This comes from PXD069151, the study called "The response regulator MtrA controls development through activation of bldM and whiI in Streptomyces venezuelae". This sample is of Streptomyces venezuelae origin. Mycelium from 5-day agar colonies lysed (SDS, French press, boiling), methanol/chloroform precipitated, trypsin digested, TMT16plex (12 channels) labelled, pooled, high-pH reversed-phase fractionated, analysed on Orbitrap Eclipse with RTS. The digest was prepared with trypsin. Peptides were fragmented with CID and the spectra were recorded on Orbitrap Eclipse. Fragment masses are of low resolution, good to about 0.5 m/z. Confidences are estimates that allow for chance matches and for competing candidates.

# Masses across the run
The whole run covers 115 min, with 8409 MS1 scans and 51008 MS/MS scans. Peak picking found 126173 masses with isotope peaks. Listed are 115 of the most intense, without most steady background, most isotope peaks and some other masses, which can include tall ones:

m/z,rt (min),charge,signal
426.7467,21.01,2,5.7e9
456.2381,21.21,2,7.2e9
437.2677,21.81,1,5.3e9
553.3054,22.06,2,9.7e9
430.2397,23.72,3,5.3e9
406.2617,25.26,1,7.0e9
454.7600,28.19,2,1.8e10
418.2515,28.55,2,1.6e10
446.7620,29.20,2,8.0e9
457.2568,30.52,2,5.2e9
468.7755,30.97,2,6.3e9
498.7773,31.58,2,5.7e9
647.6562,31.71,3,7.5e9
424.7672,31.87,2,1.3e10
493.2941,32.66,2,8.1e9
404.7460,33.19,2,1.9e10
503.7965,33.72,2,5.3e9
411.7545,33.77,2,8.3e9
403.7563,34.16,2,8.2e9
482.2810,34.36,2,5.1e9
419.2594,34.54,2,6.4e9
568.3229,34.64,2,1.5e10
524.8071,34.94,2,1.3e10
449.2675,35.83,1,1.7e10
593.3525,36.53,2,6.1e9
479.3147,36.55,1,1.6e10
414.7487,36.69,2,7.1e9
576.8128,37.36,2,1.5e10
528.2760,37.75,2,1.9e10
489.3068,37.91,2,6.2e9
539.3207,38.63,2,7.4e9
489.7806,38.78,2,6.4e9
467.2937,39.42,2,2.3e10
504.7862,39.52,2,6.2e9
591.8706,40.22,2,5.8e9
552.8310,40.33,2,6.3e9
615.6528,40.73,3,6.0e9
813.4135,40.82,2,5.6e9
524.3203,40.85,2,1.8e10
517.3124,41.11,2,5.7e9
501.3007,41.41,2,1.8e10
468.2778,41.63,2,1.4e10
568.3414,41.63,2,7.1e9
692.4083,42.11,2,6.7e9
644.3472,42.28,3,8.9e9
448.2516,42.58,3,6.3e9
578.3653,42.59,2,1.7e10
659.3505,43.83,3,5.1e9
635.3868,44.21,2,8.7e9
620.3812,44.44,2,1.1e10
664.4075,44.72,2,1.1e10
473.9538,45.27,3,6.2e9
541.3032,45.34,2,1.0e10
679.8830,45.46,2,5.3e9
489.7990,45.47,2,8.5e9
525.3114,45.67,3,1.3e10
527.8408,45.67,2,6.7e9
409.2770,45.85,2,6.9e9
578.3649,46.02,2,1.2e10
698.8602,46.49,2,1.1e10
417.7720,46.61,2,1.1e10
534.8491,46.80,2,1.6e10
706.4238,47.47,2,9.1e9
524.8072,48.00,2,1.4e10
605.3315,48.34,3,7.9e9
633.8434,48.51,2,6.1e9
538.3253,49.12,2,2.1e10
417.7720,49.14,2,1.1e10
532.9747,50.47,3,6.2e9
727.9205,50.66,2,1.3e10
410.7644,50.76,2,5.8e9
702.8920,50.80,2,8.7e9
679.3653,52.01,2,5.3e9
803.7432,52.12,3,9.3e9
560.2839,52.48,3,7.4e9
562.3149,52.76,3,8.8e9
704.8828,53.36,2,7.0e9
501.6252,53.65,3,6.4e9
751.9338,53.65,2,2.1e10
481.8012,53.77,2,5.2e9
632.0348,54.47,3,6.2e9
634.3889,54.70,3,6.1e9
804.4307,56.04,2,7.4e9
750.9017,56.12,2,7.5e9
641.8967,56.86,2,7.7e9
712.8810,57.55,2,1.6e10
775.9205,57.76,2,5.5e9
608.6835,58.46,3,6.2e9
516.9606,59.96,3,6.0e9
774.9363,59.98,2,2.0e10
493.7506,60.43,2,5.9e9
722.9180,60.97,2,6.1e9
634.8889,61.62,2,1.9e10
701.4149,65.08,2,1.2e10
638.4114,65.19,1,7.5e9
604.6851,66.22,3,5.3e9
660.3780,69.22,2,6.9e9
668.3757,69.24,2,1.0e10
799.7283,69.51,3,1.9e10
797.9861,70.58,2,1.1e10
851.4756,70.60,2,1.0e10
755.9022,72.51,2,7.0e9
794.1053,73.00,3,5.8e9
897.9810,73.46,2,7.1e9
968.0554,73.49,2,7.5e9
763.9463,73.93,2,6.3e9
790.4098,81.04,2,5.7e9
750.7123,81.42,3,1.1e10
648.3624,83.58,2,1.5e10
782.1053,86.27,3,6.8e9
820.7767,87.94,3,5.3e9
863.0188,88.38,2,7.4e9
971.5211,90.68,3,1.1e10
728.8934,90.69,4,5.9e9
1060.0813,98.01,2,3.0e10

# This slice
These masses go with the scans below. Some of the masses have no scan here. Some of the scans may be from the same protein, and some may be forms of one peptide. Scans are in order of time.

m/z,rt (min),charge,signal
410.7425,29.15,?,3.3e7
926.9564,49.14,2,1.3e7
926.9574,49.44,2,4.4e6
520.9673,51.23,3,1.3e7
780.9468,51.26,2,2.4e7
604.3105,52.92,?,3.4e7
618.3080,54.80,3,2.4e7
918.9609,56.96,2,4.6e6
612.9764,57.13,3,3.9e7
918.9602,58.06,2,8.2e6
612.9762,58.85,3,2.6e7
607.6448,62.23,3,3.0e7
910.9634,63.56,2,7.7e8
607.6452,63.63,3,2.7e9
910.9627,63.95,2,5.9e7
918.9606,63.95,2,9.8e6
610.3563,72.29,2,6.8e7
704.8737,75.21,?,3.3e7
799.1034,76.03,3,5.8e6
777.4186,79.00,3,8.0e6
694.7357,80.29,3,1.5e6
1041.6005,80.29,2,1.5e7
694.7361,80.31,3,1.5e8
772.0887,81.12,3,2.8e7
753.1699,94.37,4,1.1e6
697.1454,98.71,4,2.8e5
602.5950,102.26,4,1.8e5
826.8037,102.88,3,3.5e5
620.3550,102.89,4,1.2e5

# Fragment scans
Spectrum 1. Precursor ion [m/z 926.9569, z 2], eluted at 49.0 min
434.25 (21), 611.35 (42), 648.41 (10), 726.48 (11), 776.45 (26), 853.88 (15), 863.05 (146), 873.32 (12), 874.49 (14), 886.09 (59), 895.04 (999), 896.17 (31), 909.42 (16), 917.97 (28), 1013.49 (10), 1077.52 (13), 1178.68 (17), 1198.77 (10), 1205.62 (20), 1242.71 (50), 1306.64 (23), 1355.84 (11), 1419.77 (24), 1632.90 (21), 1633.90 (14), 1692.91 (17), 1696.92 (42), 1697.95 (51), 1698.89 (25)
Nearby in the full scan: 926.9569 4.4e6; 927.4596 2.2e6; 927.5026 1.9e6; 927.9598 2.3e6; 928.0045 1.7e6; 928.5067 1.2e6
Matched peaks:
* 611.35 = y2 +C[Carbamidomethyl]K[TMTpro]
* 726.48 = y3 +D
* 1205.62 = y8
* 1306.64 = y9 +T
* 1419.77 = y10 +L
* 648.41 = b3 +[TMTpro]-ELT
* 776.45 = b5 +GA
* 1242.71 = b9
* 917.97 = p-H2O^2
Ranked matches:
- [TMTpro]-ELTGAGM[Oxidation]M[Oxidation]DC[Carbamidomethyl]K[TMTpro] 90%
Protein: Elongation factor Ts (tsf, A0A5P2AMX8)

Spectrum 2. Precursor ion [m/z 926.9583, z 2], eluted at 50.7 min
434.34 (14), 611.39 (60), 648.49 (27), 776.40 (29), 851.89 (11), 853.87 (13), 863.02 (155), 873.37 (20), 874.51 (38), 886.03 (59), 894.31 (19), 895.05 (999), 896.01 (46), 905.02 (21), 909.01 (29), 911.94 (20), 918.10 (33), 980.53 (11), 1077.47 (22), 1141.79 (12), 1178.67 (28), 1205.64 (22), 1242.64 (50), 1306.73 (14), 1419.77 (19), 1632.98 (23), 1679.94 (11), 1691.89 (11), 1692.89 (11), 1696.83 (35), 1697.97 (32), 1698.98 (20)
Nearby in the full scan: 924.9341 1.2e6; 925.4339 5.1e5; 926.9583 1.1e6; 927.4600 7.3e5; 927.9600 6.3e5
Same precursor as scan 1, but 2 min later. Shared peaks include scan 1's b3, b5, b9, y2, y8 and y10.
Matched peaks:
* 611.39 = y2 +C[Carbamidomethyl]K[TMTpro]
* 873.37 = y4 +M[Oxidation]D
* 1077.47 = y6 +GM[Oxidation]
* 1205.64 = y8 +GA
* 1419.77 = y10 +LT
* 648.49 = b3 +[TMTpro]-ELT
* 776.40 = b5 +GA
* 980.53 = b7 +GM[Oxidation]
* 1242.64 = b9 +M[Oxidation]D
* 918.10 = p-H2O^2
Ranked matches:
- [TMTpro]-ELTGAGM[Oxidation]M[Oxidation]DC[Carbamidomethyl]K[TMTpro] 90%
Protein: Elongation factor Ts (tsf, A0A5P2AMX8)

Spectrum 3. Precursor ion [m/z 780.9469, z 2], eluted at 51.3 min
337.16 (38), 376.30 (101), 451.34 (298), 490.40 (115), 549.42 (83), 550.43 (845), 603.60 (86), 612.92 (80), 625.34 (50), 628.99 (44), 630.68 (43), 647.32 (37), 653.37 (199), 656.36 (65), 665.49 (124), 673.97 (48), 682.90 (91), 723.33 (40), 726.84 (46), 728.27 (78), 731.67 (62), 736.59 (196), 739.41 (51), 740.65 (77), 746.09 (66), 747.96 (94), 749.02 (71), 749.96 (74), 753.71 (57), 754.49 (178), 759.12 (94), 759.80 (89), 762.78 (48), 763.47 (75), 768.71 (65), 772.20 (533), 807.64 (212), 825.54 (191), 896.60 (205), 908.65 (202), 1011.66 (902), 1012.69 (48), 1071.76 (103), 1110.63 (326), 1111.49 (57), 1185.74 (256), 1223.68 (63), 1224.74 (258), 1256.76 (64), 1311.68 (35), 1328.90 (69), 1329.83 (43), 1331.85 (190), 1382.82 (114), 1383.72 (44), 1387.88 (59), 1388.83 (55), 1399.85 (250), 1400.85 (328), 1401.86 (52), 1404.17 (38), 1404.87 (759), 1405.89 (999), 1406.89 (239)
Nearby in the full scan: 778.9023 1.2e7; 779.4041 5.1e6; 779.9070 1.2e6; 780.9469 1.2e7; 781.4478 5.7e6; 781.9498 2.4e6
Matched peaks:
* 451.34 = y1 +K[TMTpro]
* 550.43 = y2 +V
* 665.49 = y3 +D
* 736.59 = y4 +A
* 807.64 = y5 +A
* 908.65 = y6 +T
* 1071.76 = y7 +Y
* 1185.74 = y8 +N
* 376.30 = b1 +[TMTpro]-A
* 490.40 = b2 +N
* 653.37 = b3 +Y
* 754.49 = b4 +T
* 825.54 = b5 +A
* 896.60 = b6 +A
* 1011.66 = b7 +D
* 1110.63 = b8 +V
* 625.34 = a3
* 772.20 = p-H2O^2
* 1012.69 = b7 M+1
* 1111.49 = b8 M+1
Ranked matches:
- [TMTpro]-ANYTAADVK[TMTpro] 99%
Protein: Elongation factor Ts (tsf, A0A5P2AMX8)

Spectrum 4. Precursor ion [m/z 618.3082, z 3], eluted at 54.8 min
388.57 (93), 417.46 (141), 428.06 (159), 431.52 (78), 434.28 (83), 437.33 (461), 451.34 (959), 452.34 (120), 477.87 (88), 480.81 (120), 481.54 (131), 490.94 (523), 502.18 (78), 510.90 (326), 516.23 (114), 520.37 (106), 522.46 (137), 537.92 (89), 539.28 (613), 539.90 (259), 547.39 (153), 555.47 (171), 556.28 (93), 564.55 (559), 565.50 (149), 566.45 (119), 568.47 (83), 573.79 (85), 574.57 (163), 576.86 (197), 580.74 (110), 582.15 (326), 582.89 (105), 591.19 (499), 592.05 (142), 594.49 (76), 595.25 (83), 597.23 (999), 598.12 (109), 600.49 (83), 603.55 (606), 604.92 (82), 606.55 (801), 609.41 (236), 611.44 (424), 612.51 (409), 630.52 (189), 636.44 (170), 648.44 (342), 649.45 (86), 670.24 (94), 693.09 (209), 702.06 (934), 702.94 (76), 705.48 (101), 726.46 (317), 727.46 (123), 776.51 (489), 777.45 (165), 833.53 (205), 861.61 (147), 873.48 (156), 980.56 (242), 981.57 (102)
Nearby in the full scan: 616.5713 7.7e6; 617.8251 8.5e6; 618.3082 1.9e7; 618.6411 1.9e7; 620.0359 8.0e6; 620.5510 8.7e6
The same neutral mass as scan 2, in a different charge state, but 4 min later. The peaks in common include that scan's b3, b5, b7, y2 and y4.
Matched peaks:
* 451.34 = y1 +K[TMTpro]
* 611.44 = y2 +C[Carbamidomethyl]
* 726.46 = y3 +D
* 873.48 = y4 +M[Oxidation]
* 437.33 = y4^2
* 510.90 = y5^2 +M[Oxidation]
* 539.28 = y6^2 +G
* 603.55 = y8^2 +GA
* 434.28 = b1 +[TMTpro]-E
* 547.39 = b2 +L
* 648.44 = b3 +T
* 705.48 = b4 +G
* 776.51 = b5 +A
* 833.53 = b6 +G
* 417.46 = b6^2
* 980.56 = b7 +M[Oxidation]
* 490.94 = b7^2
* 564.55 = b8^2 +M[Oxidation]
* 702.06 = b10^2 +DC[Carbamidomethyl]
* 555.47 = b8-H2O^2
* 452.34 = y1 M+1
* 649.45 = b3 M+1
* 727.46 = y3 M+1
* 777.45 = b5 M+1
* 981.57 = b7 M+1
Ranked matches:
- [TMTpro]-ELTGAGM[Oxidation]M[Oxidation]DC[Carbamidomethyl]K[TMTpro] 99%
Protein: Elongation factor Ts (tsf, A0A5P2AMX8)

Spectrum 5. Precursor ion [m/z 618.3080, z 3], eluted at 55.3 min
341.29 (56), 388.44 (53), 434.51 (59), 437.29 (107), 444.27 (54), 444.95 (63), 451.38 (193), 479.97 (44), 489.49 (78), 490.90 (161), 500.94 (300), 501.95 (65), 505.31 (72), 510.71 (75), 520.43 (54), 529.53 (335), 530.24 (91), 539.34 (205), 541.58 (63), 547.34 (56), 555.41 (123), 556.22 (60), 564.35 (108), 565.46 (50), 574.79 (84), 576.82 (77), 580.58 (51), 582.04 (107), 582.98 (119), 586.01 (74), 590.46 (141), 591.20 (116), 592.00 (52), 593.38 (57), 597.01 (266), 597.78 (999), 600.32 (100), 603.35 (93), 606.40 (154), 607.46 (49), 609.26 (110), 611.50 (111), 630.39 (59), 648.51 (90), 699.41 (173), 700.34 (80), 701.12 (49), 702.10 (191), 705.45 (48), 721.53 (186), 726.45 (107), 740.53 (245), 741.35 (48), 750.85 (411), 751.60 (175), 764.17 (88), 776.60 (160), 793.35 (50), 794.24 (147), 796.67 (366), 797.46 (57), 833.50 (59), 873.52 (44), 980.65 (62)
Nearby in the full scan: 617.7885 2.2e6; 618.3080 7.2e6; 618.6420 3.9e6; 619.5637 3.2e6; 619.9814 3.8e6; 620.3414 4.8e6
The same neutral mass as scan 2, at another charge, but 5 min later. The peaks in common include that scan's b3, b5, b7, y2 and y4.
Matched peaks:
* 451.38 = y1 +K[TMTpro]
* 611.50 = y2 +C[Carbamidomethyl]
* 726.45 = y3 +D
* 873.52 = y4 +M[Oxidation]
* 437.29 = y4^2
* 539.34 = y6^2 +GM[Oxidation]
* 574.79 = y7^2 +A
* 603.35 = y8^2 +G
* 547.34 = b2 +[TMTpro]-EL
* 648.51 = b3 +T
* 705.45 = b4 +G
* 776.60 = b5 +A
* 833.50 = b6 +G
* 980.65 = b7 +M[Oxidation]
* 490.90 = b7^2
* 564.35 = b8^2 +M[Oxidation]
* 529.53 = b2-H2O
* 630.39 = b3-H2O
* 555.41 = b8-H2O^2
Ranked matches:
- [TMTpro]-ELTGAGM[Oxidation]M[Oxidation]DC[Carbamidomethyl]K[TMTpro] 99%
Protein: Elongation factor Ts (tsf, A0A5P2AMX8)

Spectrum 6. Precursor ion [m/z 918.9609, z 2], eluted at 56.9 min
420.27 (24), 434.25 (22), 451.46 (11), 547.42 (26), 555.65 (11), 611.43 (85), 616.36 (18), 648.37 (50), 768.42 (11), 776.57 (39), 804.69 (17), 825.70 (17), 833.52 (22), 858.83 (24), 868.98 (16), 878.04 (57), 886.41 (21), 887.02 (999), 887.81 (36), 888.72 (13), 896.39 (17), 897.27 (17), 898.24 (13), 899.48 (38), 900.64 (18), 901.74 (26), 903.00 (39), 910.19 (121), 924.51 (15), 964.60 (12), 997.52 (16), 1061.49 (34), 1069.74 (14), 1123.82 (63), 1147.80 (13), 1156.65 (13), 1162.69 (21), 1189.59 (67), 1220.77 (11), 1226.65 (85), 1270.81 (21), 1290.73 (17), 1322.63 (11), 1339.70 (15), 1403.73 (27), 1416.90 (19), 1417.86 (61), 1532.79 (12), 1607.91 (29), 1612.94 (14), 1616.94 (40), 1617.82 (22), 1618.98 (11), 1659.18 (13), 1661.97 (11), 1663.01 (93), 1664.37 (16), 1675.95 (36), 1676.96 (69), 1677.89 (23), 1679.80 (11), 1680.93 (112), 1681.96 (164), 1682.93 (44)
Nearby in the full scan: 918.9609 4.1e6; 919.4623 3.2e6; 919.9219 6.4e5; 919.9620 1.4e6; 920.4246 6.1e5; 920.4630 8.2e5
Compared with scan 1, this peptide measures about 15.99 Da lighter. Shared peaks include that scan's b3, b5 and y2. Moved by the same mass: that scan's b9 to 1226.65, y8 to 1189.59, y10 to 1403.73.
Matched peaks:
* 611.43 = y2 +C[Carbamidomethyl]K[TMTpro]
* 1061.49 = y6
* 1189.59 = y8 +GA
* 1403.73 = y10 +LT
* 434.25 = b1 +[TMTpro]-E
* 547.42 = b2 +L
* 648.37 = b3 +T
* 776.57 = b5 +GA
* 833.52 = b6 +G
* 964.60 = b7 +M
* 1226.65 = b9 +M[Oxidation]D
* 910.19 = p-H2O^2
Ranked matches:
- [TMTpro]-ELTGAGMM[Oxidation]DC[Carbamidomethyl]K[TMTpro] 85%
- [TMTpro]-ELTGAGM[Oxidation]MDC[Carbamidomethyl]K[TMTpro] 15%
Too few site-determining ions to place the modification firmly.
Protein: Elongation factor Ts (tsf, A0A5P2AMX8)

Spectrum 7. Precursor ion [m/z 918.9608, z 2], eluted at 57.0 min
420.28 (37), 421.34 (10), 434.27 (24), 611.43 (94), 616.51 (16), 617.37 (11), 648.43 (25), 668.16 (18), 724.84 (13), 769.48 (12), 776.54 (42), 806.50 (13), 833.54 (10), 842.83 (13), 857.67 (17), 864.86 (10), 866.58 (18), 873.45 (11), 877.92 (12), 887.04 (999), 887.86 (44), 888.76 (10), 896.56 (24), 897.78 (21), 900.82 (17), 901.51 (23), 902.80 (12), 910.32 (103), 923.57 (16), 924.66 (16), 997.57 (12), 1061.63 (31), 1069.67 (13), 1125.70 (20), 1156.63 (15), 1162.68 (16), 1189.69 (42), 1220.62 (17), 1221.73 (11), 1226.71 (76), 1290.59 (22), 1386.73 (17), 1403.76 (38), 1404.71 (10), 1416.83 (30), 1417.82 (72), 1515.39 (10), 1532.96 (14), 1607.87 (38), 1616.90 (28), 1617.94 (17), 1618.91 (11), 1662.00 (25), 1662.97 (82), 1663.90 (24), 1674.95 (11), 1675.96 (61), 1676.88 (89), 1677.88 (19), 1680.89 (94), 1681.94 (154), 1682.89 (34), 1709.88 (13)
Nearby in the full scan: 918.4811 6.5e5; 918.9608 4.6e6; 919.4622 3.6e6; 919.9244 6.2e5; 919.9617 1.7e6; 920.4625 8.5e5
The same precursor as scan 6 and at about the same time. Shared peaks include scan 6's b1, b3, b5, b9, y2, y6, y8 and y10.
Matched peaks:
* 611.43 = y2 +C[Carbamidomethyl]K[TMTpro]
* 1061.63 = y6
* 1189.69 = y8 +GA
* 1290.59 = y9 +T
* 1403.76 = y10 +L
* 434.27 = b1 +[TMTpro]-E
* 648.43 = b3 +LT
* 776.54 = b5 +GA
* 1226.71 = b9
* 910.32 = p-H2O^2
* 1404.71 = y10 M+1
Ranked matches:
- [TMTpro]-ELTGAGMM[Oxidation]DC[Carbamidomethyl]K[TMTpro] 55%
- [TMTpro]-ELTGAGM[Oxidation]MDC[Carbamidomethyl]K[TMTpro] 35%
Too few site-determining ions to place the modification firmly.
Protein: Elongation factor Ts (tsf, A0A5P2AMX8)

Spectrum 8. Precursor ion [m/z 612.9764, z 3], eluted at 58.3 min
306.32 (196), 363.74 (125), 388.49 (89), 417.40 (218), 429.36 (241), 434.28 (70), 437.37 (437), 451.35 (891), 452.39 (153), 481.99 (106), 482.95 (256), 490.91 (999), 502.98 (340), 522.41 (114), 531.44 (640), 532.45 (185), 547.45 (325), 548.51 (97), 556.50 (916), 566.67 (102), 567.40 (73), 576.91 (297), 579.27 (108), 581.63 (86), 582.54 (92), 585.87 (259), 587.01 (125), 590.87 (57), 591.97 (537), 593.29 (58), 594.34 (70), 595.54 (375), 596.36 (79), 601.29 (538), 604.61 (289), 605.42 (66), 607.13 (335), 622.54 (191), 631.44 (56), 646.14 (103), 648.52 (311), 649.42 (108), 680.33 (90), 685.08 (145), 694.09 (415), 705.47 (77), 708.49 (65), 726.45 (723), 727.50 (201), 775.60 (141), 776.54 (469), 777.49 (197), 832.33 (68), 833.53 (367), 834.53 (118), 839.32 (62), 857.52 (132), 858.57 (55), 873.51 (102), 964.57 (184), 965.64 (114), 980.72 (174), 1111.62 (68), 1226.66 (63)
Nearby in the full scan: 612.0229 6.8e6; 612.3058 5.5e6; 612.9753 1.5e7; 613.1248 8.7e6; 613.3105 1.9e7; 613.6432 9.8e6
The same neutral mass as scan 6, at another charge. A modification may sit on another residue here, which would move the fragments between the two sites. Shared peaks include that scan's b1, b2, b3, b5, b6 and b9.
Matched peaks:
* 451.35 = y1 +K[TMTpro]
* 306.32 = y2^2 +C[Carbamidomethyl]
* 726.45 = y3 +D
* 363.74 = y3^2
* 857.52 = y4 +M
* 429.36 = y4^2
* 502.98 = y5^2 +M[Oxidation]
* 531.44 = y6^2 +G
* 595.54 = y8^2 +GA
* 646.14 = y9^2 +T
* 434.28 = b1 +[TMTpro]-E
* 547.45 = b2 +L
* 648.52 = b3 +T
* 705.47 = b4 +G
* 776.54 = b5 +A
* 833.53 = b6 +G
* 417.40 = b6^2
* 980.72 = b7 +M[Oxidation]
* 490.91 = b7^2
* 1111.62 = b8 +M
* 556.50 = b8^2
* 1226.66 = b9 +D
* 694.09 = b10^2 +C[Carbamidomethyl]
* 594.34 = y2-NH3
* 708.49 = y3-H2O
* 522.41 = y6-H2O^2
* 631.44 = b3-NH3
* 481.99 = b7-H2O^2
* 685.08 = b10-H2O^2
* 607.13 = p-H2O^3
* 452.39 = y1 M+1
* 548.51 = b2 M+1
* 649.42 = b3 M+1
* 727.50 = y3 M+1
* 777.49 = b5 M+1
* 834.53 = b6 M+1
* 858.57 = y4 M+1
Ranked matches:
- [TMTpro]-ELTGAGM[Oxidation]MDC[Carbamidomethyl]K[TMTpro] 85%
- [TMTpro]-ELTGAGMM[Oxidation]DC[Carbamidomethyl]K[TMTpro] 10%
Too few site-determining ions to place the modification firmly.
Protein: Elongation factor Ts (tsf, A0A5P2AMX8)

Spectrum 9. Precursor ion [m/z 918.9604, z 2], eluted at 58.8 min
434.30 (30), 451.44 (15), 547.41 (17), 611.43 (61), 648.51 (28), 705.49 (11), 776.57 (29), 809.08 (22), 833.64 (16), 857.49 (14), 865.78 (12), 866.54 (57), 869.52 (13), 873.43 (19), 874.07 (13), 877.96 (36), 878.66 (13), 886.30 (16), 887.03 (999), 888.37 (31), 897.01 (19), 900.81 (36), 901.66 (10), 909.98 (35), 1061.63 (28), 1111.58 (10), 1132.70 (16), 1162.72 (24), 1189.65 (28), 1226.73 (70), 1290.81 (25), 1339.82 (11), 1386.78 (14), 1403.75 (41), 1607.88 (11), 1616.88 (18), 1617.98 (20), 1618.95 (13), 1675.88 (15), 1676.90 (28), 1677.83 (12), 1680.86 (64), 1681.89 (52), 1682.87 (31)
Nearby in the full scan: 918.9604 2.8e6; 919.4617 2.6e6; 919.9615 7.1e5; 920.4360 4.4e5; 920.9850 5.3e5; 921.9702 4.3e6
Same precursor as scan 6, but 2 min later. A modification may sit on another residue here, which would move the fragments between the two sites. The peaks in common include scan 6's b2, b3, b5, b9, y2, y6, y8 and y10.
Matched peaks:
* 451.44 = y1 +K[TMTpro]
* 611.43 = y2 +C[Carbamidomethyl]
* 857.49 = y4 +MD
* 1061.63 = y6 +GM[Oxidation]
* 1189.65 = y8 +GA
* 1290.81 = y9 +T
* 1403.75 = y10 +L
* 547.41 = b2 +[TMTpro]-EL
* 648.51 = b3 +T
* 705.49 = b4 +G
* 776.57 = b5 +A
* 1226.73 = b9
* 909.98 = p-H2O^2
Ranked matches:
- [TMTpro]-ELTGAGM[Oxidation]MDC[Carbamidomethyl]K[TMTpro] 60%
- [TMTpro]-ELTGAGMM[Oxidation]DC[Carbamidomethyl]K[TMTpro] 40%
Too few site-determining ions to place the modification firmly.
Protein: Elongation factor Ts (tsf, A0A5P2AMX8)

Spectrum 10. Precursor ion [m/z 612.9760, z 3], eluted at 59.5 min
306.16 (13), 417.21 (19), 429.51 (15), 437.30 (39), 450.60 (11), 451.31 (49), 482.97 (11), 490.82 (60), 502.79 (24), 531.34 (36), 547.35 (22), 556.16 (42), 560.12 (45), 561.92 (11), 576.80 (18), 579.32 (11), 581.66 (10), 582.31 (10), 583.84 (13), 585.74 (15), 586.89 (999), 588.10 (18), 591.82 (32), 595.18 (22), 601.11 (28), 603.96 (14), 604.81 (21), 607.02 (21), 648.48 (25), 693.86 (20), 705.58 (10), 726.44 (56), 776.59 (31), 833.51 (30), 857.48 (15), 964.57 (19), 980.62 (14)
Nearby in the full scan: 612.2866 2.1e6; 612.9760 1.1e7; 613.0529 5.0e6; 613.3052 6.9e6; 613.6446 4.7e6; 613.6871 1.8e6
Same neutral mass as scan 6, at another charge, but 3 min later. A modification may sit on another residue here, which would move the fragments between the two sites. Recurring here: scan 6's b2, b3, b5 and b6.
Matched peaks:
* 451.31 = y1 +K[TMTpro]
* 726.44 = y3 +DC[Carbamidomethyl]
* 502.79 = y5^2 +M[Oxidation]M
* 531.34 = y6^2 +G
* 595.18 = y8^2 +GA
* 547.35 = b2 +[TMTpro]-EL
* 648.48 = b3 +T
* 776.59 = b5 +GA
* 833.51 = b6 +G
* 490.82 = b7^2 +M[Oxidation]
* 604.81 = b9-H2O^2
* 607.02 = p-H2O^3
Ranked matches:
- [TMTpro]-ELTGAGM[Oxidation]MDC[Carbamidomethyl]K[TMTpro] 80%
- [TMTpro]-ELTGAGMM[Oxidation]DC[Carbamidomethyl]K[TMTpro] 20%
Too few site-determining ions to place the modification firmly.
Protein: Elongation factor Ts (tsf, A0A5P2AMX8)

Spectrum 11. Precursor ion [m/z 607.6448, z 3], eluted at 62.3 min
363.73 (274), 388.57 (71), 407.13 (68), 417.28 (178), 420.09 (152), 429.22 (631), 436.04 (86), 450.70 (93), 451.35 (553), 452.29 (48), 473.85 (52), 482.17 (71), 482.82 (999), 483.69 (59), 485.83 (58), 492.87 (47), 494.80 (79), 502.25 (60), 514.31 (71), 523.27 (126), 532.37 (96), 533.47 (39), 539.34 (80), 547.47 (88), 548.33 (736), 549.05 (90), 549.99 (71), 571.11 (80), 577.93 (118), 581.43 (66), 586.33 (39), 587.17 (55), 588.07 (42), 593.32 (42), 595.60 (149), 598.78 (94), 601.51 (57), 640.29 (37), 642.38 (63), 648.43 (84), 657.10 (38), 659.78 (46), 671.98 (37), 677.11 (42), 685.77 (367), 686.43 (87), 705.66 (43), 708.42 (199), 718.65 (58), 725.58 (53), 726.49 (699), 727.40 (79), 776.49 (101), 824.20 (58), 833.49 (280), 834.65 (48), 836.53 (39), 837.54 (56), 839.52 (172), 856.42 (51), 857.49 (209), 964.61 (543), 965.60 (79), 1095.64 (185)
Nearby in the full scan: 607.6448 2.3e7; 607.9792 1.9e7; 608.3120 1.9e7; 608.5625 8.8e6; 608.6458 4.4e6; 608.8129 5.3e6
Against scan 6, this peptide measures about 15.99 Da lighter. Recurring here: scan 6's b2, b3, b5, b6 and b7.
Matched peaks:
* 451.35 = y1 +K[TMTpro]
* 726.49 = y3 +DC[Carbamidomethyl]
* 363.73 = y3^2
* 857.49 = y4 +M
* 429.22 = y4^2
* 494.80 = y5^2 +M
* 523.27 = y6^2 +G
* 547.47 = b2 +[TMTpro]-EL
* 648.43 = b3 +T
* 776.49 = b5 +GA
* 833.49 = b6 +G
* 417.28 = b6^2
* 964.61 = b7 +M
* 482.82 = b7^2
* 1095.64 = b8 +M
* 548.33 = b8^2
* 685.77 = b10^2 +DC[Carbamidomethyl]
* 708.42 = y3-H2O
* 839.52 = y4-H2O
* 473.85 = b7-H2O^2
* 539.34 = b8-H2O^2
* 452.29 = y1 M+1
* 727.40 = y3 M+1
* 834.65 = b6 M+1
* 965.60 = b7 M+1
Ranked matches:
- [TMTpro]-ELTGAGMMDC[Carbamidomethyl]K[TMTpro] 99%
Protein: Elongation factor Ts (tsf, A0A5P2AMX8)

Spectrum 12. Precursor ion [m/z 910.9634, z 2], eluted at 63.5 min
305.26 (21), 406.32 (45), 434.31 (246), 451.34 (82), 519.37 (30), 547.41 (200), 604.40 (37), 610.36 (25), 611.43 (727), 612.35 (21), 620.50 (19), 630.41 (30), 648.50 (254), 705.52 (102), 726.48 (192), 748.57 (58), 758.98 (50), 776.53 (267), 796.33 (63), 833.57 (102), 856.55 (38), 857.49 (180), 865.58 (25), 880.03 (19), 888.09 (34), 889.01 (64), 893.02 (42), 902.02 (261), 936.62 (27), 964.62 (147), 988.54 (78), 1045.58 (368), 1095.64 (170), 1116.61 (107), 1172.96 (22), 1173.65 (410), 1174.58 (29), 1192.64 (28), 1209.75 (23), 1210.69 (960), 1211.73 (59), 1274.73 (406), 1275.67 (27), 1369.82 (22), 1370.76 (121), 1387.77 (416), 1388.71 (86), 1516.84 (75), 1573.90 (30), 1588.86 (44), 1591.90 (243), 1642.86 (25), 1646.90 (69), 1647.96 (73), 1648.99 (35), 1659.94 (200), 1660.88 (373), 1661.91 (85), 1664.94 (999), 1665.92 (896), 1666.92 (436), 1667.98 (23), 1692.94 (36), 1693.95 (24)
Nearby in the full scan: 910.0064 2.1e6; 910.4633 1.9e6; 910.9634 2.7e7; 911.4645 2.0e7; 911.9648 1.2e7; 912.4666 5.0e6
Same neutral mass as scan 11, in a different charge state. Recurring here: scan 11's b3, b5, b6, b7, b8, y1, y3 and y4.
Matched peaks:
* 451.34 = y1 +K[TMTpro]
* 611.43 = y2 +C[Carbamidomethyl]
* 726.48 = y3 +D
* 857.49 = y4 +M
* 988.54 = y5 +M
* 1045.58 = y6 +G
* 1116.61 = y7 +A
* 1173.65 = y8 +G
* 1274.73 = y9 +T
* 1387.77 = y10 +L
* 434.31 = b1 +[TMTpro]-E
* 547.41 = b2 +L
* 648.50 = b3 +T
* 705.52 = b4 +G
* 776.53 = b5 +A
* 833.57 = b6 +G
* 964.62 = b7 +M
* 1095.64 = b8 +M
* 1210.69 = b9 +D
* 1369.82 = y10-H2O
* 630.41 = b3-H2O
* 1192.64 = b9-H2O
* 406.32 = a1
* 519.37 = a2
* 620.50 = a3
* 748.57 = a5
* 936.62 = a7
* 1370.76 = b10 or y10-NH3
* 902.02 = p-H2O^2
* 612.35 = y2 M+1
* 1174.58 = y8 M+1
* 1211.73 = b9 M+1
* 1275.67 = y9 M+1
* 1388.71 = y10 M+1
Ranked matches:
- [TMTpro]-ELTGAGMMDC[Carbamidomethyl]K[TMTpro] 99%
Protein: Elongation factor Ts (tsf, A0A5P2AMX8)

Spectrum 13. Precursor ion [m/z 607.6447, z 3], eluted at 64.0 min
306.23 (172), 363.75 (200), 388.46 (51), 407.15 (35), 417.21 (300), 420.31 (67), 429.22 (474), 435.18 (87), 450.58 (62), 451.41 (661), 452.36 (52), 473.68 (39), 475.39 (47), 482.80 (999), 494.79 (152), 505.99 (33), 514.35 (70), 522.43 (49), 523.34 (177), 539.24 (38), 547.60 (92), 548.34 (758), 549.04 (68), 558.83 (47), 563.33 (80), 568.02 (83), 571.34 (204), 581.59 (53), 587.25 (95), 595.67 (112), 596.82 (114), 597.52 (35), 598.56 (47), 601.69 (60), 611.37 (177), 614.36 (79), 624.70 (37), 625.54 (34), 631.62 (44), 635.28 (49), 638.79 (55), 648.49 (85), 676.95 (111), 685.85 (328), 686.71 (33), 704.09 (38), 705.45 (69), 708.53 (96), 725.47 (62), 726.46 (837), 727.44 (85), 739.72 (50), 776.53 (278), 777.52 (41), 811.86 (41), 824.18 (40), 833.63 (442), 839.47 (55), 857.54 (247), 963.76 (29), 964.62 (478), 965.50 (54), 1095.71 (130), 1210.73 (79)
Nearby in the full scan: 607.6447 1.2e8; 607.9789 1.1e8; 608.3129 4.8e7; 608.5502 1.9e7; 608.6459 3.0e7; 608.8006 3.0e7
The same neutral mass as scan 12, at another charge. Shared peaks include that scan's b6, b7, b8, b9, y1, y2, y3 and y4.
Matched peaks:
* 451.41 = y1 +K[TMTpro]
* 611.37 = y2 +C[Carbamidomethyl]
* 306.23 = y2^2
* 726.46 = y3 +D
* 363.75 = y3^2
* 857.54 = y4 +M
* 429.22 = y4^2
* 494.79 = y5^2 +M
* 523.34 = y6^2 +G
* 558.83 = y7^2 +A
* 587.25 = y8^2 +G
* 648.49 = b3 +[TMTpro]-ELT
* 705.45 = b4 +G
* 776.53 = b5 +A
* 833.63 = b6 +G
* 417.21 = b6^2
* 964.62 = b7 +M
* 482.80 = b7^2
* 1095.71 = b8 +M
* 548.34 = b8^2
* 1210.73 = b9 +D
* 685.85 = b10^2 +C[Carbamidomethyl]
* 708.53 = y3-H2O
* 839.47 = y4-H2O
* 514.35 = y6-H2O^2
* 596.82 = b9-H2O^2
* 676.95 = b10-H2O^2
* 452.36 = y1 M+1
* 727.44 = y3 M+1
* 777.52 = b5 M+1
* 965.50 = b7 M+1
Ranked matches:
- [TMTpro]-ELTGAGMMDC[Carbamidomethyl]K[TMTpro] 99%
Protein: Elongation factor Ts (tsf, A0A5P2AMX8)

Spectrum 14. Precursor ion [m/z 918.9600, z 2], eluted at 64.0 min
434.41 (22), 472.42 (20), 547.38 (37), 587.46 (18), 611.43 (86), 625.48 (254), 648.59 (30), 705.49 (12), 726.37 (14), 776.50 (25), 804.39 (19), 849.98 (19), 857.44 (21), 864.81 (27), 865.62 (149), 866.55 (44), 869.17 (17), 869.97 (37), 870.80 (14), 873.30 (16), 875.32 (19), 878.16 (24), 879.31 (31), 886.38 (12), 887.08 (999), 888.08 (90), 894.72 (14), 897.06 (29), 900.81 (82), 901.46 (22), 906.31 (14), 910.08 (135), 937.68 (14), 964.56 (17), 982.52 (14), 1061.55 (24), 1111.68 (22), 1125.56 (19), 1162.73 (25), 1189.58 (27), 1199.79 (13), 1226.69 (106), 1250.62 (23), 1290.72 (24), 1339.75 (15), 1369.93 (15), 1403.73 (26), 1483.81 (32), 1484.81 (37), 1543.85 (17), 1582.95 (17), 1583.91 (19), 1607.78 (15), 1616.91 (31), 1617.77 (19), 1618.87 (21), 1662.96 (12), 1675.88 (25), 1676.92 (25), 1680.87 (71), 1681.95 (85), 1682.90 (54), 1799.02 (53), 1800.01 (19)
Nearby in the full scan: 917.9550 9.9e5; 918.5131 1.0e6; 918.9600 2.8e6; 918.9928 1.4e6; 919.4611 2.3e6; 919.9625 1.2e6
The same precursor as scan 6, but 7 min later. Recurring here: scan 6's b3, b5, b7, b9, y2, y6, y8 and y10.
Matched peaks:
* 611.43 = y2 +C[Carbamidomethyl]K[TMTpro]
* 1061.55 = y6
* 1189.58 = y8 +GA
* 1290.72 = y9 +T
* 1403.73 = y10 +L
* 547.38 = b2 +[TMTpro]-EL
* 648.59 = b3 +T
* 705.49 = b4 +G
* 776.50 = b5 +A
* 964.56 = b7 +GM
* 1111.68 = b8 +M[Oxidation]
* 1226.69 = b9 +D
* 910.08 = p-H2O^2
Ranked matches:
- [TMTpro]-ELTGAGMM[Oxidation]DC[Carbamidomethyl]K[TMTpro] 70%
- [TMTpro]-ELTGAGM[Oxidation]MDC[Carbamidomethyl]K[TMTpro] 20%
Too few site-determining ions to place the modification firmly.
Protein: Elongation factor Ts (tsf, A0A5P2AMX8)

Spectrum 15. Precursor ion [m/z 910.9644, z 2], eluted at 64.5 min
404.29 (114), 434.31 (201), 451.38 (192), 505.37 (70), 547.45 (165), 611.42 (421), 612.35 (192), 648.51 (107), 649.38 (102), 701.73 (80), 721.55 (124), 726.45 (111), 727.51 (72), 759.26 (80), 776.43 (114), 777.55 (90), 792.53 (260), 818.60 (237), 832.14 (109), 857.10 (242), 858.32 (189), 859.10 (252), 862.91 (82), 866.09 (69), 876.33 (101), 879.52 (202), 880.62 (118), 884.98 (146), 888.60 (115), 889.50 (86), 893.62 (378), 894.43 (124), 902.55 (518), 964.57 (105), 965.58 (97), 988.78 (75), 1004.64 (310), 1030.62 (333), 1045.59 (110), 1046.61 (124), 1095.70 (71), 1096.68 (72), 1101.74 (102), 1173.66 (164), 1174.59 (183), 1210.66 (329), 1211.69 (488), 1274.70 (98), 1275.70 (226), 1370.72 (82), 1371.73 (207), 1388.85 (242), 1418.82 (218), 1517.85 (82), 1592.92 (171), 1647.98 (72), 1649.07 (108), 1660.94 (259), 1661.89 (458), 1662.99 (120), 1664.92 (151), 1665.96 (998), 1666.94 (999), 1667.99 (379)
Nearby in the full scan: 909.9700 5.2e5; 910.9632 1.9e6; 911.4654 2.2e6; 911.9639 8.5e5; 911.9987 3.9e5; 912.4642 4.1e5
The same neutral mass as scan 11, in a different charge state, but 2 min later. Shared peaks include that scan's b2, b3, b5, b7, b8, y1 and y3.
Matched peaks:
* 451.38 = y1 +K[TMTpro]
* 611.42 = y2 +C[Carbamidomethyl]
* 726.45 = y3 +D
* 1045.59 = y6 +GMM
* 1173.66 = y8 +GA
* 1274.70 = y9 +T
* 434.31 = b1 +[TMTpro]-E
* 547.45 = b2 +L
* 648.51 = b3 +T
* 776.43 = b5 +GA
* 964.57 = b7 +GM
* 1095.70 = b8 +M
* 1210.66 = b9 +D
* 1370.72 = b10 or y10-NH3
* 612.35 = y2 M+1
Ranked matches:
- [TMTpro]-ELTGAGMMDC[Carbamidomethyl]K[TMTpro] 99%
Protein: Elongation factor Ts (tsf, A0A5P2AMX8)

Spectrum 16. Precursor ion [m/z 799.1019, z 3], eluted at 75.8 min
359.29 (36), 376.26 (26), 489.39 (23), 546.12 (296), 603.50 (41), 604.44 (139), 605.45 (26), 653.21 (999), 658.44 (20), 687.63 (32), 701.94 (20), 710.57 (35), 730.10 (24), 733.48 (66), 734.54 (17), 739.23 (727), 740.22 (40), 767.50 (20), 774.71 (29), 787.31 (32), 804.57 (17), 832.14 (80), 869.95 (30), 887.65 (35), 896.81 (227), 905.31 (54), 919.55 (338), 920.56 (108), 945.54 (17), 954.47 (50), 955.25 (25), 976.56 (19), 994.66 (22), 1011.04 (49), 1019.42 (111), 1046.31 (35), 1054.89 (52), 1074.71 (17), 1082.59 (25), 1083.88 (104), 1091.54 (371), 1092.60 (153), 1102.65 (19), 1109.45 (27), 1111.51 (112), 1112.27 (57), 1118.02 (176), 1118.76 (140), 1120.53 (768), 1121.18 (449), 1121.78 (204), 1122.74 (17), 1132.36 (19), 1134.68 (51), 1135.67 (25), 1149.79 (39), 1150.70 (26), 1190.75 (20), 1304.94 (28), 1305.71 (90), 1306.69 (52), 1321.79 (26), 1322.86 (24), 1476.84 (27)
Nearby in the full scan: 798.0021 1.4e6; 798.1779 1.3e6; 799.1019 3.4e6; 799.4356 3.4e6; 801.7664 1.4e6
Matched peaks:
* 359.29 = y3 +ALR
* 658.44 = y6 +AVE
* 603.50 = y8^2 +DK[TMTpro]
* 1304.94 = y9 +V
* 710.57 = y10^2 +N[Deamidated]
* 1476.84 = y11 +G
* 739.23 = y11^2
* 832.14 = y13^2 +AD
* 896.81 = y14^2 +E
* 376.26 = b1 +[TMTpro]-A
* 489.39 = b2 +L
* 604.44 = b3 +D
* 733.48 = b4 +E
* 804.57 = b5 +A
* 919.55 = b6 +D
* 976.56 = b7 +G
* 1091.54 = b8 +N[Deamidated]
* 1190.75 = b9 +V
* 1305.71 = b10 +D
* 1019.42 = b14^2
* 1111.51 = b16^2 +AL
* 730.10 = y11-H2O^2
* 887.65 = y14-H2O^2
* 546.12 = y7^2 or b8^2
* 653.21 = y9^2 or b10^2
* 605.45 = b3 M+1
* 734.54 = b4 M+1
* 920.56 = b6 M+1
* 1092.60 = b8 M+1
* 1306.69 = b10 M+1
Ranked matches:
- [TMTpro]-ALDEADGN[Deamidated]VDK[TMTpro]AVEALR 99%
Protein: Elongation factor Ts (tsf, A0A5P2AMX8)

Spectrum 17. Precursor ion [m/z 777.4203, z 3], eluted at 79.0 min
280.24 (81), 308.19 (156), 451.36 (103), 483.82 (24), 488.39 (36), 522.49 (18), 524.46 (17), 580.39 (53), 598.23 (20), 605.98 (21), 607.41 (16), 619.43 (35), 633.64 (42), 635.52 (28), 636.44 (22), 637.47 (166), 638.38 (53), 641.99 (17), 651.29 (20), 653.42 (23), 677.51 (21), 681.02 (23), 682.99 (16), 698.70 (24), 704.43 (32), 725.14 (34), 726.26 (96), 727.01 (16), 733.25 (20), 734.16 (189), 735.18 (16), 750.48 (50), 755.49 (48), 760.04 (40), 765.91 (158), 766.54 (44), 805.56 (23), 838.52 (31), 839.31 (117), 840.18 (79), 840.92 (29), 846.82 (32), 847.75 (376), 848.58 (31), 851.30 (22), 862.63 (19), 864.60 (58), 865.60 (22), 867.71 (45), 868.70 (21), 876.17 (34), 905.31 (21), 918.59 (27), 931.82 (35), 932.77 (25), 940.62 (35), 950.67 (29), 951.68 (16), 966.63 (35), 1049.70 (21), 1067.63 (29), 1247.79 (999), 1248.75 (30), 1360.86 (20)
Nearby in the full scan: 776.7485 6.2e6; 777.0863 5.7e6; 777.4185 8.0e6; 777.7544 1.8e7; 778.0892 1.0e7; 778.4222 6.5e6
Matched peaks:
* 451.36 = y1 +K[TMTpro]
* 580.39 = y2 +E
* 637.47 = y3 +G
* 750.48 = y4 +L
* 864.60 = y5 +N
* 1049.70 = y7 +NA
* 704.43 = b4
* 966.63 = b6 +YV
* 605.98 = b8^2 +DE
* 734.16 = b11^2 +ANA
* 847.75 = b13^2 +NL
* 876.17 = b14^2 +G
* 940.62 = b15^2 +E
* 619.43 = y3-H2O
* 918.59 = y6-NH3
* 838.52 = b13-H2O^2
* 638.38 = y3 M+1
* 865.60 = y5 M+1
Ranked matches:
- [TMTpro]-TVQAYVDEANANLGEK[TMTpro] 99%
Protein: a variant or close relative of Elongation factor Ts (tsf, A0A5P2AMX8)

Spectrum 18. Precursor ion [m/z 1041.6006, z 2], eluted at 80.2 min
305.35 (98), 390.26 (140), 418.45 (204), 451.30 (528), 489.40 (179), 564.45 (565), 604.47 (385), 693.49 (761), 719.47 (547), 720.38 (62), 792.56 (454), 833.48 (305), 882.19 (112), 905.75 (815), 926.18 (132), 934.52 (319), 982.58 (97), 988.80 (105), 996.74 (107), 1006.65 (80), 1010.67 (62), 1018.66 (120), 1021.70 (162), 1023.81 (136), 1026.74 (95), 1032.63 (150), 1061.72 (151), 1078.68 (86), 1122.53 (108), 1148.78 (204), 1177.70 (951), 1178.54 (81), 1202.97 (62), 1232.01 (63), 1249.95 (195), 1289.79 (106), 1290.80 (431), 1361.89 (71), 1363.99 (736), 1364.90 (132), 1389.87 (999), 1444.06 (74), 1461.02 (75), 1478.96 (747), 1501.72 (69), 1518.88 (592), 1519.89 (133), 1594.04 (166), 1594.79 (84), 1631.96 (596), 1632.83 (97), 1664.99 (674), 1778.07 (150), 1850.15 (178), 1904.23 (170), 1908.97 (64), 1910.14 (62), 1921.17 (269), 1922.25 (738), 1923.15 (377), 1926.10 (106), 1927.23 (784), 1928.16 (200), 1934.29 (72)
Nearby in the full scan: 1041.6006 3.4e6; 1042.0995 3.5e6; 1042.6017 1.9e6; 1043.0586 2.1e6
Matched peaks:
* 451.30 = y1 +K[TMTpro]
* 564.45 = y2 +L
* 693.49 = y3 +E
* 792.56 = y4 +V
* 905.75 = y5 +L
* 1061.72 = y7 +GV
* 1148.78 = y8 +S
* 1249.95 = y9 +T
* 1363.99 = y10 +N
* 1478.96 = y11 +D
* 1594.04 = y12 +D
* 1664.99 = y13 +A
* 418.45 = b1 +[TMTpro]-I
* 489.40 = b2 +A
* 604.47 = b3 +D
* 719.47 = b4 +D
* 833.48 = b5 +N
* 934.52 = b6 +T
* 1021.70 = b7 +S
* 1078.68 = b8 +G
* 1177.70 = b9 +V
* 1290.80 = b10 +L
* 1389.87 = b11 +V
* 1518.88 = b12 +E
* 1631.96 = b13 +L
* 1232.01 = y9-H2O
* 1461.02 = y11-H2O
* 1501.72 = b12-NH3
* 390.26 = a1
* 1361.89 = a11
* 1032.63 = p-H2O^2
* 720.38 = b4 M+1
* 1178.54 = b9 M+1
* 1364.90 = y10 M+1
* 1519.89 = b12 M+1
* 1632.83 = b13 M+1
Ranked matches:
- [TMTpro]-IADDNTSGVLVELK[TMTpro] 85%
- [TMTpro]-IADDNTSGVIVELK[TMTpro] 15%
Leucine and isoleucine cannot be told apart here.
Protein: Elongation factor Ts (tsf, A0A5P2AMX8)

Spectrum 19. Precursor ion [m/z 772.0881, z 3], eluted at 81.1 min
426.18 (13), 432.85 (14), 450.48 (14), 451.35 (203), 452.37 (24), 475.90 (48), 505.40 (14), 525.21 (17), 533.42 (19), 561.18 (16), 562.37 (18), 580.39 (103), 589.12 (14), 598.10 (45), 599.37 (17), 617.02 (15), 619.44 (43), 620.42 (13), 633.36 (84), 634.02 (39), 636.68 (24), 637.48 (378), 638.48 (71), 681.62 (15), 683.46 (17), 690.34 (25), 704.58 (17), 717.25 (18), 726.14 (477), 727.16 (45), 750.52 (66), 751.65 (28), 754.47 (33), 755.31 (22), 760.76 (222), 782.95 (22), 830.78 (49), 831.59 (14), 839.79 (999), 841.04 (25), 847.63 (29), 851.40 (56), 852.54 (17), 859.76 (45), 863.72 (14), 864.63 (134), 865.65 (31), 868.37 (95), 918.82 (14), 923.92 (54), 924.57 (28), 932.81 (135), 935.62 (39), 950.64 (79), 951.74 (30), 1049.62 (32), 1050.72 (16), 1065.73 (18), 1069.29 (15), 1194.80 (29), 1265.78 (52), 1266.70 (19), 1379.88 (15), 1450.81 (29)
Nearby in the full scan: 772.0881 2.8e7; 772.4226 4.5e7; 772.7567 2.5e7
Matched peaks:
* 451.35 = y1 +K[TMTpro]
* 580.39 = y2 +E
* 637.48 = y3 +G
* 750.52 = y4 +L
* 864.63 = y5 +N
* 935.62 = y6 +A
* 1049.62 = y7 +N
* 851.40 = b5
* 950.64 = b6 +V
* 1194.80 = b8 +DE
* 598.10 = b8^2
* 1265.78 = b9 +A
* 690.34 = b10^2 +N
* 1450.81 = b11 +A
* 726.14 = b11^2
* 782.95 = b12^2 +N
* 839.79 = b13^2 +L
* 868.37 = b14^2 +G
* 932.81 = b15^2 +E
* 619.44 = y3-H2O
* 847.63 = y5-NH3
* 633.36 = b3 or b9^2
* 452.37 = y1 M+1
* 620.42 = y3-H2O M+1
* 638.48 = y3 M+1
* 751.65 = y4 M+1
* 852.54 = b5 M+1
* 865.65 = y5 M+1
* 951.74 = b6 M+1
* 1050.72 = y7 M+1
* 1266.70 = b9 M+1
Ranked matches:
- [TMTpro]-TVQAFVDEANANLGEK[TMTpro] 99%
Protein: Elongation factor Ts (tsf, A0A5P2AMX8)

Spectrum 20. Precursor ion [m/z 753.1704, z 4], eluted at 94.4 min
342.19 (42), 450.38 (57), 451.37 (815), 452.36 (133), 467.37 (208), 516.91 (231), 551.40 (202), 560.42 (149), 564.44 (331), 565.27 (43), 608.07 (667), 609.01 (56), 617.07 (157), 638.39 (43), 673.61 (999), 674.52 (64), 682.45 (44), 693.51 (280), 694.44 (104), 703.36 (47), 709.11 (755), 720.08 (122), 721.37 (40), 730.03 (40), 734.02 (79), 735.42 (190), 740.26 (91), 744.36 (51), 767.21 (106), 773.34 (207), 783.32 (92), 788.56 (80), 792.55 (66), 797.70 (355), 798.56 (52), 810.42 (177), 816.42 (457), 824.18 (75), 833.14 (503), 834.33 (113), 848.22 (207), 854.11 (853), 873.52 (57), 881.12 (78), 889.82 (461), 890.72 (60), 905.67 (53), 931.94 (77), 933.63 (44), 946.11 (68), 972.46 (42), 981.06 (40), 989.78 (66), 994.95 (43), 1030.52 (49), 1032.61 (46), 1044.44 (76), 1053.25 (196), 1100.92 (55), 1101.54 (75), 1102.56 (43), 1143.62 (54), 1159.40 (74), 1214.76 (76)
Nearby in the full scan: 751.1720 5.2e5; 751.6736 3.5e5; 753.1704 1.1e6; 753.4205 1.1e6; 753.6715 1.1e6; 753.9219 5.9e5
Matched peaks:
* 451.37 = y1 +K[TMTpro]
* 564.44 = y2 +L
* 693.51 = y3 +E
* 792.55 = y4 +V
* 905.67 = y5 +L
* 682.45 = y10^2
* 740.26 = y11^2 +D
* 797.70 = y12^2 +D
* 833.14 = y13^2 +A
* 889.82 = y14^2 +I
* 946.11 = y15^2 +L
* 989.78 = y16^2 +S
* 933.63 = b7
* 467.37 = b7^2
* 1032.61 = b8 +V
* 516.91 = b8^2
* 560.42 = b9^2 +S
* 617.07 = b10^2 +L
* 673.61 = b11^2 +I
* 709.11 = b12^2 +A
* 1053.25 = b19^2
* 1159.40 = b21^2 +LV
* 788.56 = y12-H2O^2
* 816.42 = b6-H2O
* 735.42 = a5
* 452.36 = y1 M+1
* 565.27 = y2 M+1
* 694.44 = y3 M+1
Ranked matches:
- [TMTpro]-SAENGAVVSLIADDNTSGVLVELK[TMTpro] 50%
- [TMTpro]-SAENGAVVSLIADDNTSGVIVELK[TMTpro] 50%
Leucine and isoleucine cannot be told apart here.
Protein: Elongation factor Ts (tsf, A0A5P2AMX8)

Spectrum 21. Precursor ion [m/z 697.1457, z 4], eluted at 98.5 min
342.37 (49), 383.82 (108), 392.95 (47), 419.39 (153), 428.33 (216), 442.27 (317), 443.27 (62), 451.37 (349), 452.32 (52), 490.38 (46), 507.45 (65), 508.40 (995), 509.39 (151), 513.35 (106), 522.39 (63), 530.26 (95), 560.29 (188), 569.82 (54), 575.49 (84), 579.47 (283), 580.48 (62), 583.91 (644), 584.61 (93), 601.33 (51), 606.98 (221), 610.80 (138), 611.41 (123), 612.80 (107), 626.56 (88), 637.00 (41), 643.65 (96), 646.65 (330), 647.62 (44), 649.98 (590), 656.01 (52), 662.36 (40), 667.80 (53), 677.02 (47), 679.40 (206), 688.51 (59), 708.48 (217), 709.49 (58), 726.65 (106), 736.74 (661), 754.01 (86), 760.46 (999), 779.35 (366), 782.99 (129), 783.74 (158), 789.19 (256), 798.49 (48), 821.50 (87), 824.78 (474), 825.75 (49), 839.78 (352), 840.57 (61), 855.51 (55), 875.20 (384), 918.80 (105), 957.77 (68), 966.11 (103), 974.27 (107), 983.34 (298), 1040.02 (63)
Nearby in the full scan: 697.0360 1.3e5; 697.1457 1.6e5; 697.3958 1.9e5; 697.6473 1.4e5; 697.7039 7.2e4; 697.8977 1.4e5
Matched peaks:
* 451.37 = y1 +K[TMTpro]
* 508.40 = y2 +G
* 579.47 = y3 +A
* 708.48 = y4 +E
* 821.50 = y5 +I
* 611.41 = y9^2
* 824.78 = y13^2
* 966.11 = y16^2 +PAD
* 442.27 = b1 +[TMTpro]-H
* 342.37 = b4^2 +VAA
* 392.95 = b5^2 +T
* 855.51 = b6 +A
* 428.33 = b6^2
* 569.82 = b9^2 +PAD
* 626.56 = b10^2 +I
* 726.65 = b12^2 +EA
* 782.99 = b13^2 +L
* 839.78 = b14^2 +L
* 875.20 = b15^2 +A
* 918.80 = b16^2 +S
* 983.34 = b17^2 +E
* 490.38 = y2-H2O
* 974.27 = b17-H2O^2
* 513.35 = a2
* 443.27 = b1 M+1
* 452.32 = y1 M+1
* 509.39 = y2 M+1
* 580.48 = y3 M+1
* 709.49 = y4 M+1
Ranked matches:
- [TMTpro]-HVAATAPADIEALLASEIEAGK[TMTpro] 99%
Protein: Elongation factor Ts (tsf, A0A5P2AMX8)

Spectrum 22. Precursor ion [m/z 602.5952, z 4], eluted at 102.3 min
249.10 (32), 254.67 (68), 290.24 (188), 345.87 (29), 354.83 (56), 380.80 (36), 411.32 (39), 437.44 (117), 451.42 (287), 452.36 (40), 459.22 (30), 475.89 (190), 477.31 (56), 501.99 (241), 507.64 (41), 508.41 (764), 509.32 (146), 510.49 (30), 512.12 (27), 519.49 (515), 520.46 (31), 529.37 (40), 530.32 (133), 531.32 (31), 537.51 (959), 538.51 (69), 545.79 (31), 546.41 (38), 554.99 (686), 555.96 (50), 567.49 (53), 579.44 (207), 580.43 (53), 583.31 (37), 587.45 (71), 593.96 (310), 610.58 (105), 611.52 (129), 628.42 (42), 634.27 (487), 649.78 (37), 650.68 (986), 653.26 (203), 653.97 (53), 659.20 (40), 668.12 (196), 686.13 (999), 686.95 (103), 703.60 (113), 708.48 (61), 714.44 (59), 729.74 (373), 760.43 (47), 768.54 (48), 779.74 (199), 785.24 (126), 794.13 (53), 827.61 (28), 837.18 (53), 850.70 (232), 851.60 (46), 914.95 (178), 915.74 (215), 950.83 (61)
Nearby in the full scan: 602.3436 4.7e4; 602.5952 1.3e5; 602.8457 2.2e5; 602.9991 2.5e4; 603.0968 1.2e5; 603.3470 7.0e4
Relative to scan 21, this peptide measures about 378.20 Da lighter. Shared peaks include scan 21's y1, y2, y3, y4 and y9^2. Moved by the same mass, divided by the ion's charge: scan 21's b6 to 477.31 (b2 here), b10^2 to 437.44 (b6^2 here), b12^2 to 537.51 (b8^2 here), b13^2 to 593.96 (b9^2 here), b14^2 to 650.68 (b10^2 here).
Matched peaks:
* 451.42 = y1 +K[TMTpro]
* 508.41 = y2 +G
* 579.44 = y3 +A
* 290.24 = y3^2
* 708.48 = y4 +E
* 475.89 = y6^2 +EI
* 519.49 = y7^2 +S
* 554.99 = y8^2 +A
* 611.52 = y9^2 +L
* 668.12 = y10^2 +L
* 703.60 = y11^2 +A
* 477.31 = b2 +[TMTpro]-TA
* 760.43 = b5 +PAD
* 437.44 = b6^2 +I
* 501.99 = b7^2 +E
* 537.51 = b8^2 +A
* 593.96 = b9^2 +L
* 650.68 = b10^2 +L
* 686.13 = b11^2 +A
* 729.74 = b12^2 +S
* 794.13 = b13^2 +E
* 850.70 = b14^2 +I
* 914.95 = b15^2 +E
* 785.24 = b13-H2O^2
* 546.41 = a3
* 452.36 = y1 M+1
* 509.32 = y2 M+1
* 580.43 = y3 M+1
Ranked matches:
- [TMTpro]-TAPADIEALLASEIEAGK[TMTpro] 99%
Protein: Elongation factor Ts (tsf, A0A5P2AMX8)

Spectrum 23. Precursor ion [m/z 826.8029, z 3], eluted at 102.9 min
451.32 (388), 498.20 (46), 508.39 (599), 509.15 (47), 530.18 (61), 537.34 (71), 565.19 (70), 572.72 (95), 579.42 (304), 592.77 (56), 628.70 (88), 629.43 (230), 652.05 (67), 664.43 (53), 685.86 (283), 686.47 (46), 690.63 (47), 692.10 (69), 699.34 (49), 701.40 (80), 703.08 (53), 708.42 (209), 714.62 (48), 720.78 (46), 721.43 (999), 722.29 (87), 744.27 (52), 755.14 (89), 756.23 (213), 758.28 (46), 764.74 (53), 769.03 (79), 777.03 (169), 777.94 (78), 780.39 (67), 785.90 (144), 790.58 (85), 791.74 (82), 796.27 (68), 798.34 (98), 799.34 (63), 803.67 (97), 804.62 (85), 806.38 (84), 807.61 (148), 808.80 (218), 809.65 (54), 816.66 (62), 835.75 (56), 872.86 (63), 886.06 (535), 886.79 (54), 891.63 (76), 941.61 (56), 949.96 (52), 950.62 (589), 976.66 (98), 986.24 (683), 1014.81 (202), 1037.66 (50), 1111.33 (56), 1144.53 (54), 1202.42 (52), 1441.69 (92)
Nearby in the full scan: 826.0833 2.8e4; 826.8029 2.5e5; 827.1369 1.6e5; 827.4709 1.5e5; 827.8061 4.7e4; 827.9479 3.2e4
Against scan 22, the neutral mass is about 71.04 Da heavier. Shared peaks include that scan's y1, y2, y3 and y4. Moved by the same mass, divided by the ion's charge: scan 22's b8^2 to 572.72 (b9^2 here), b9^2 to 629.43 (b10^2 here), b10^2 to 685.86 (b11^2 here), b11^2 to 721.43 (b12^2 here), b14^2 to 886.06 (b15^2 here).
Matched peaks:
* 451.32 = y1 +K[TMTpro]
* 508.39 = y2 +G
* 579.42 = y3 +A
* 708.42 = y4 +E
* 1037.66 = y7 +SEI
* 1144.53 = b9
* 572.72 = b9^2
* 629.43 = b10^2 +L
* 685.86 = b11^2 +L
* 721.43 = b12^2 +A
* 886.06 = b15^2 +SEI
* 986.24 = b17^2 +EA
* 1014.81 = b18^2 +G
* 756.23 = b13-H2O^2
* 941.61 = b16-H2O^2
* 950.62 = y6 or b16^2
Ranked matches:
- [TMTpro]-ATAPADIEALLASEIEAGK[TMTpro] 90%
Protein: Elongation factor Ts (tsf, A0A5P2AMX8)

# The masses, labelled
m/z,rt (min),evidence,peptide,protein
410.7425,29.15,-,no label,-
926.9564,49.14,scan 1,[TMTpro]-ELTGAGM[Oxidation]M[Oxidation]DC[Carbamidomethyl]K[TMTpro],tsf
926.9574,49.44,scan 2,[TMTpro]-ELTGAGM[Oxidation]M[Oxidation]DC[Carbamidomethyl]K[TMTpro],tsf
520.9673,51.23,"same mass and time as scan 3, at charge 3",[TMTpro]-ANYTAADVK[TMTpro],tsf
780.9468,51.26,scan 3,[TMTpro]-ANYTAADVK[TMTpro],tsf
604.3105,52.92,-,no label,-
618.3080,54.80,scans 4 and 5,[TMTpro]-ELTGAGM[Oxidation]M[Oxidation]DC[Carbamidomethyl]K[TMTpro],tsf
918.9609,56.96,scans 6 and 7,[TMTpro]-ELTGAGMM[Oxidation]DC[Carbamidomethyl]K[TMTpro] (site uncertain),tsf
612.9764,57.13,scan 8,[TMTpro]-ELTGAGM[Oxidation]MDC[Carbamidomethyl]K[TMTpro] (site uncertain),tsf
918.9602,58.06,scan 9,[TMTpro]-ELTGAGM[Oxidation]MDC[Carbamidomethyl]K[TMTpro] (site uncertain),tsf
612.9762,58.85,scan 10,[TMTpro]-ELTGAGM[Oxidation]MDC[Carbamidomethyl]K[TMTpro] (site uncertain),tsf
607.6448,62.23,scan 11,[TMTpro]-ELTGAGMMDC[Carbamidomethyl]K[TMTpro],tsf
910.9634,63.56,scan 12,[TMTpro]-ELTGAGMMDC[Carbamidomethyl]K[TMTpro],tsf
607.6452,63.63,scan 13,[TMTpro]-ELTGAGMMDC[Carbamidomethyl]K[TMTpro],tsf
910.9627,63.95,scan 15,[TMTpro]-ELTGAGMMDC[Carbamidomethyl]K[TMTpro],tsf
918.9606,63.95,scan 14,[TMTpro]-ELTGAGMM[Oxidation]DC[Carbamidomethyl]K[TMTpro] (site uncertain),tsf
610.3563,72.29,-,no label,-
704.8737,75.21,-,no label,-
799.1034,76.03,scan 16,[TMTpro]-ALDEADGN[Deamidated]VDK[TMTpro]AVEALR,tsf
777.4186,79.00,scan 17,[TMTpro]-TVQAYVDEANANLGEK[TMTpro],a variant or close relative of tsf
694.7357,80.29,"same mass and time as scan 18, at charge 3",[TMTpro]-IADDNTSGVLVELK[TMTpro],tsf
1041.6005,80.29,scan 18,[TMTpro]-IADDNTSGVLVELK[TMTpro],tsf
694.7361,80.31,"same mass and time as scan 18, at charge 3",[TMTpro]-IADDNTSGVLVELK[TMTpro],tsf
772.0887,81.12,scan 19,[TMTpro]-TVQAFVDEANANLGEK[TMTpro],tsf
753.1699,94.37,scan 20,[TMTpro]-SAENGAVVSLIADDNTSGVLVELK[TMTpro] (I or L uncertain),tsf
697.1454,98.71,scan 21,[TMTpro]-HVAATAPADIEALLASEIEAGK[TMTpro],tsf
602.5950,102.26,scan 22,[TMTpro]-TAPADIEALLASEIEAGK[TMTpro],tsf
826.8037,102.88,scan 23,[TMTpro]-ATAPADIEALLASEIEAGK[TMTpro],tsf
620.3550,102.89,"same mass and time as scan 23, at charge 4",[TMTpro]-ATAPADIEALLASEIEAGK[TMTpro],tsf

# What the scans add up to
- Scans 1, 2, 3, 4, 5, 6, 7, 8, 9, 10, 11, 12, 13, 14, 15, 16, 17, 18, 19, 20, 21, 22 and 23: 10 peptides of Elongation factor Ts (tsf, A0A5P2AMX8) or of its close relatives.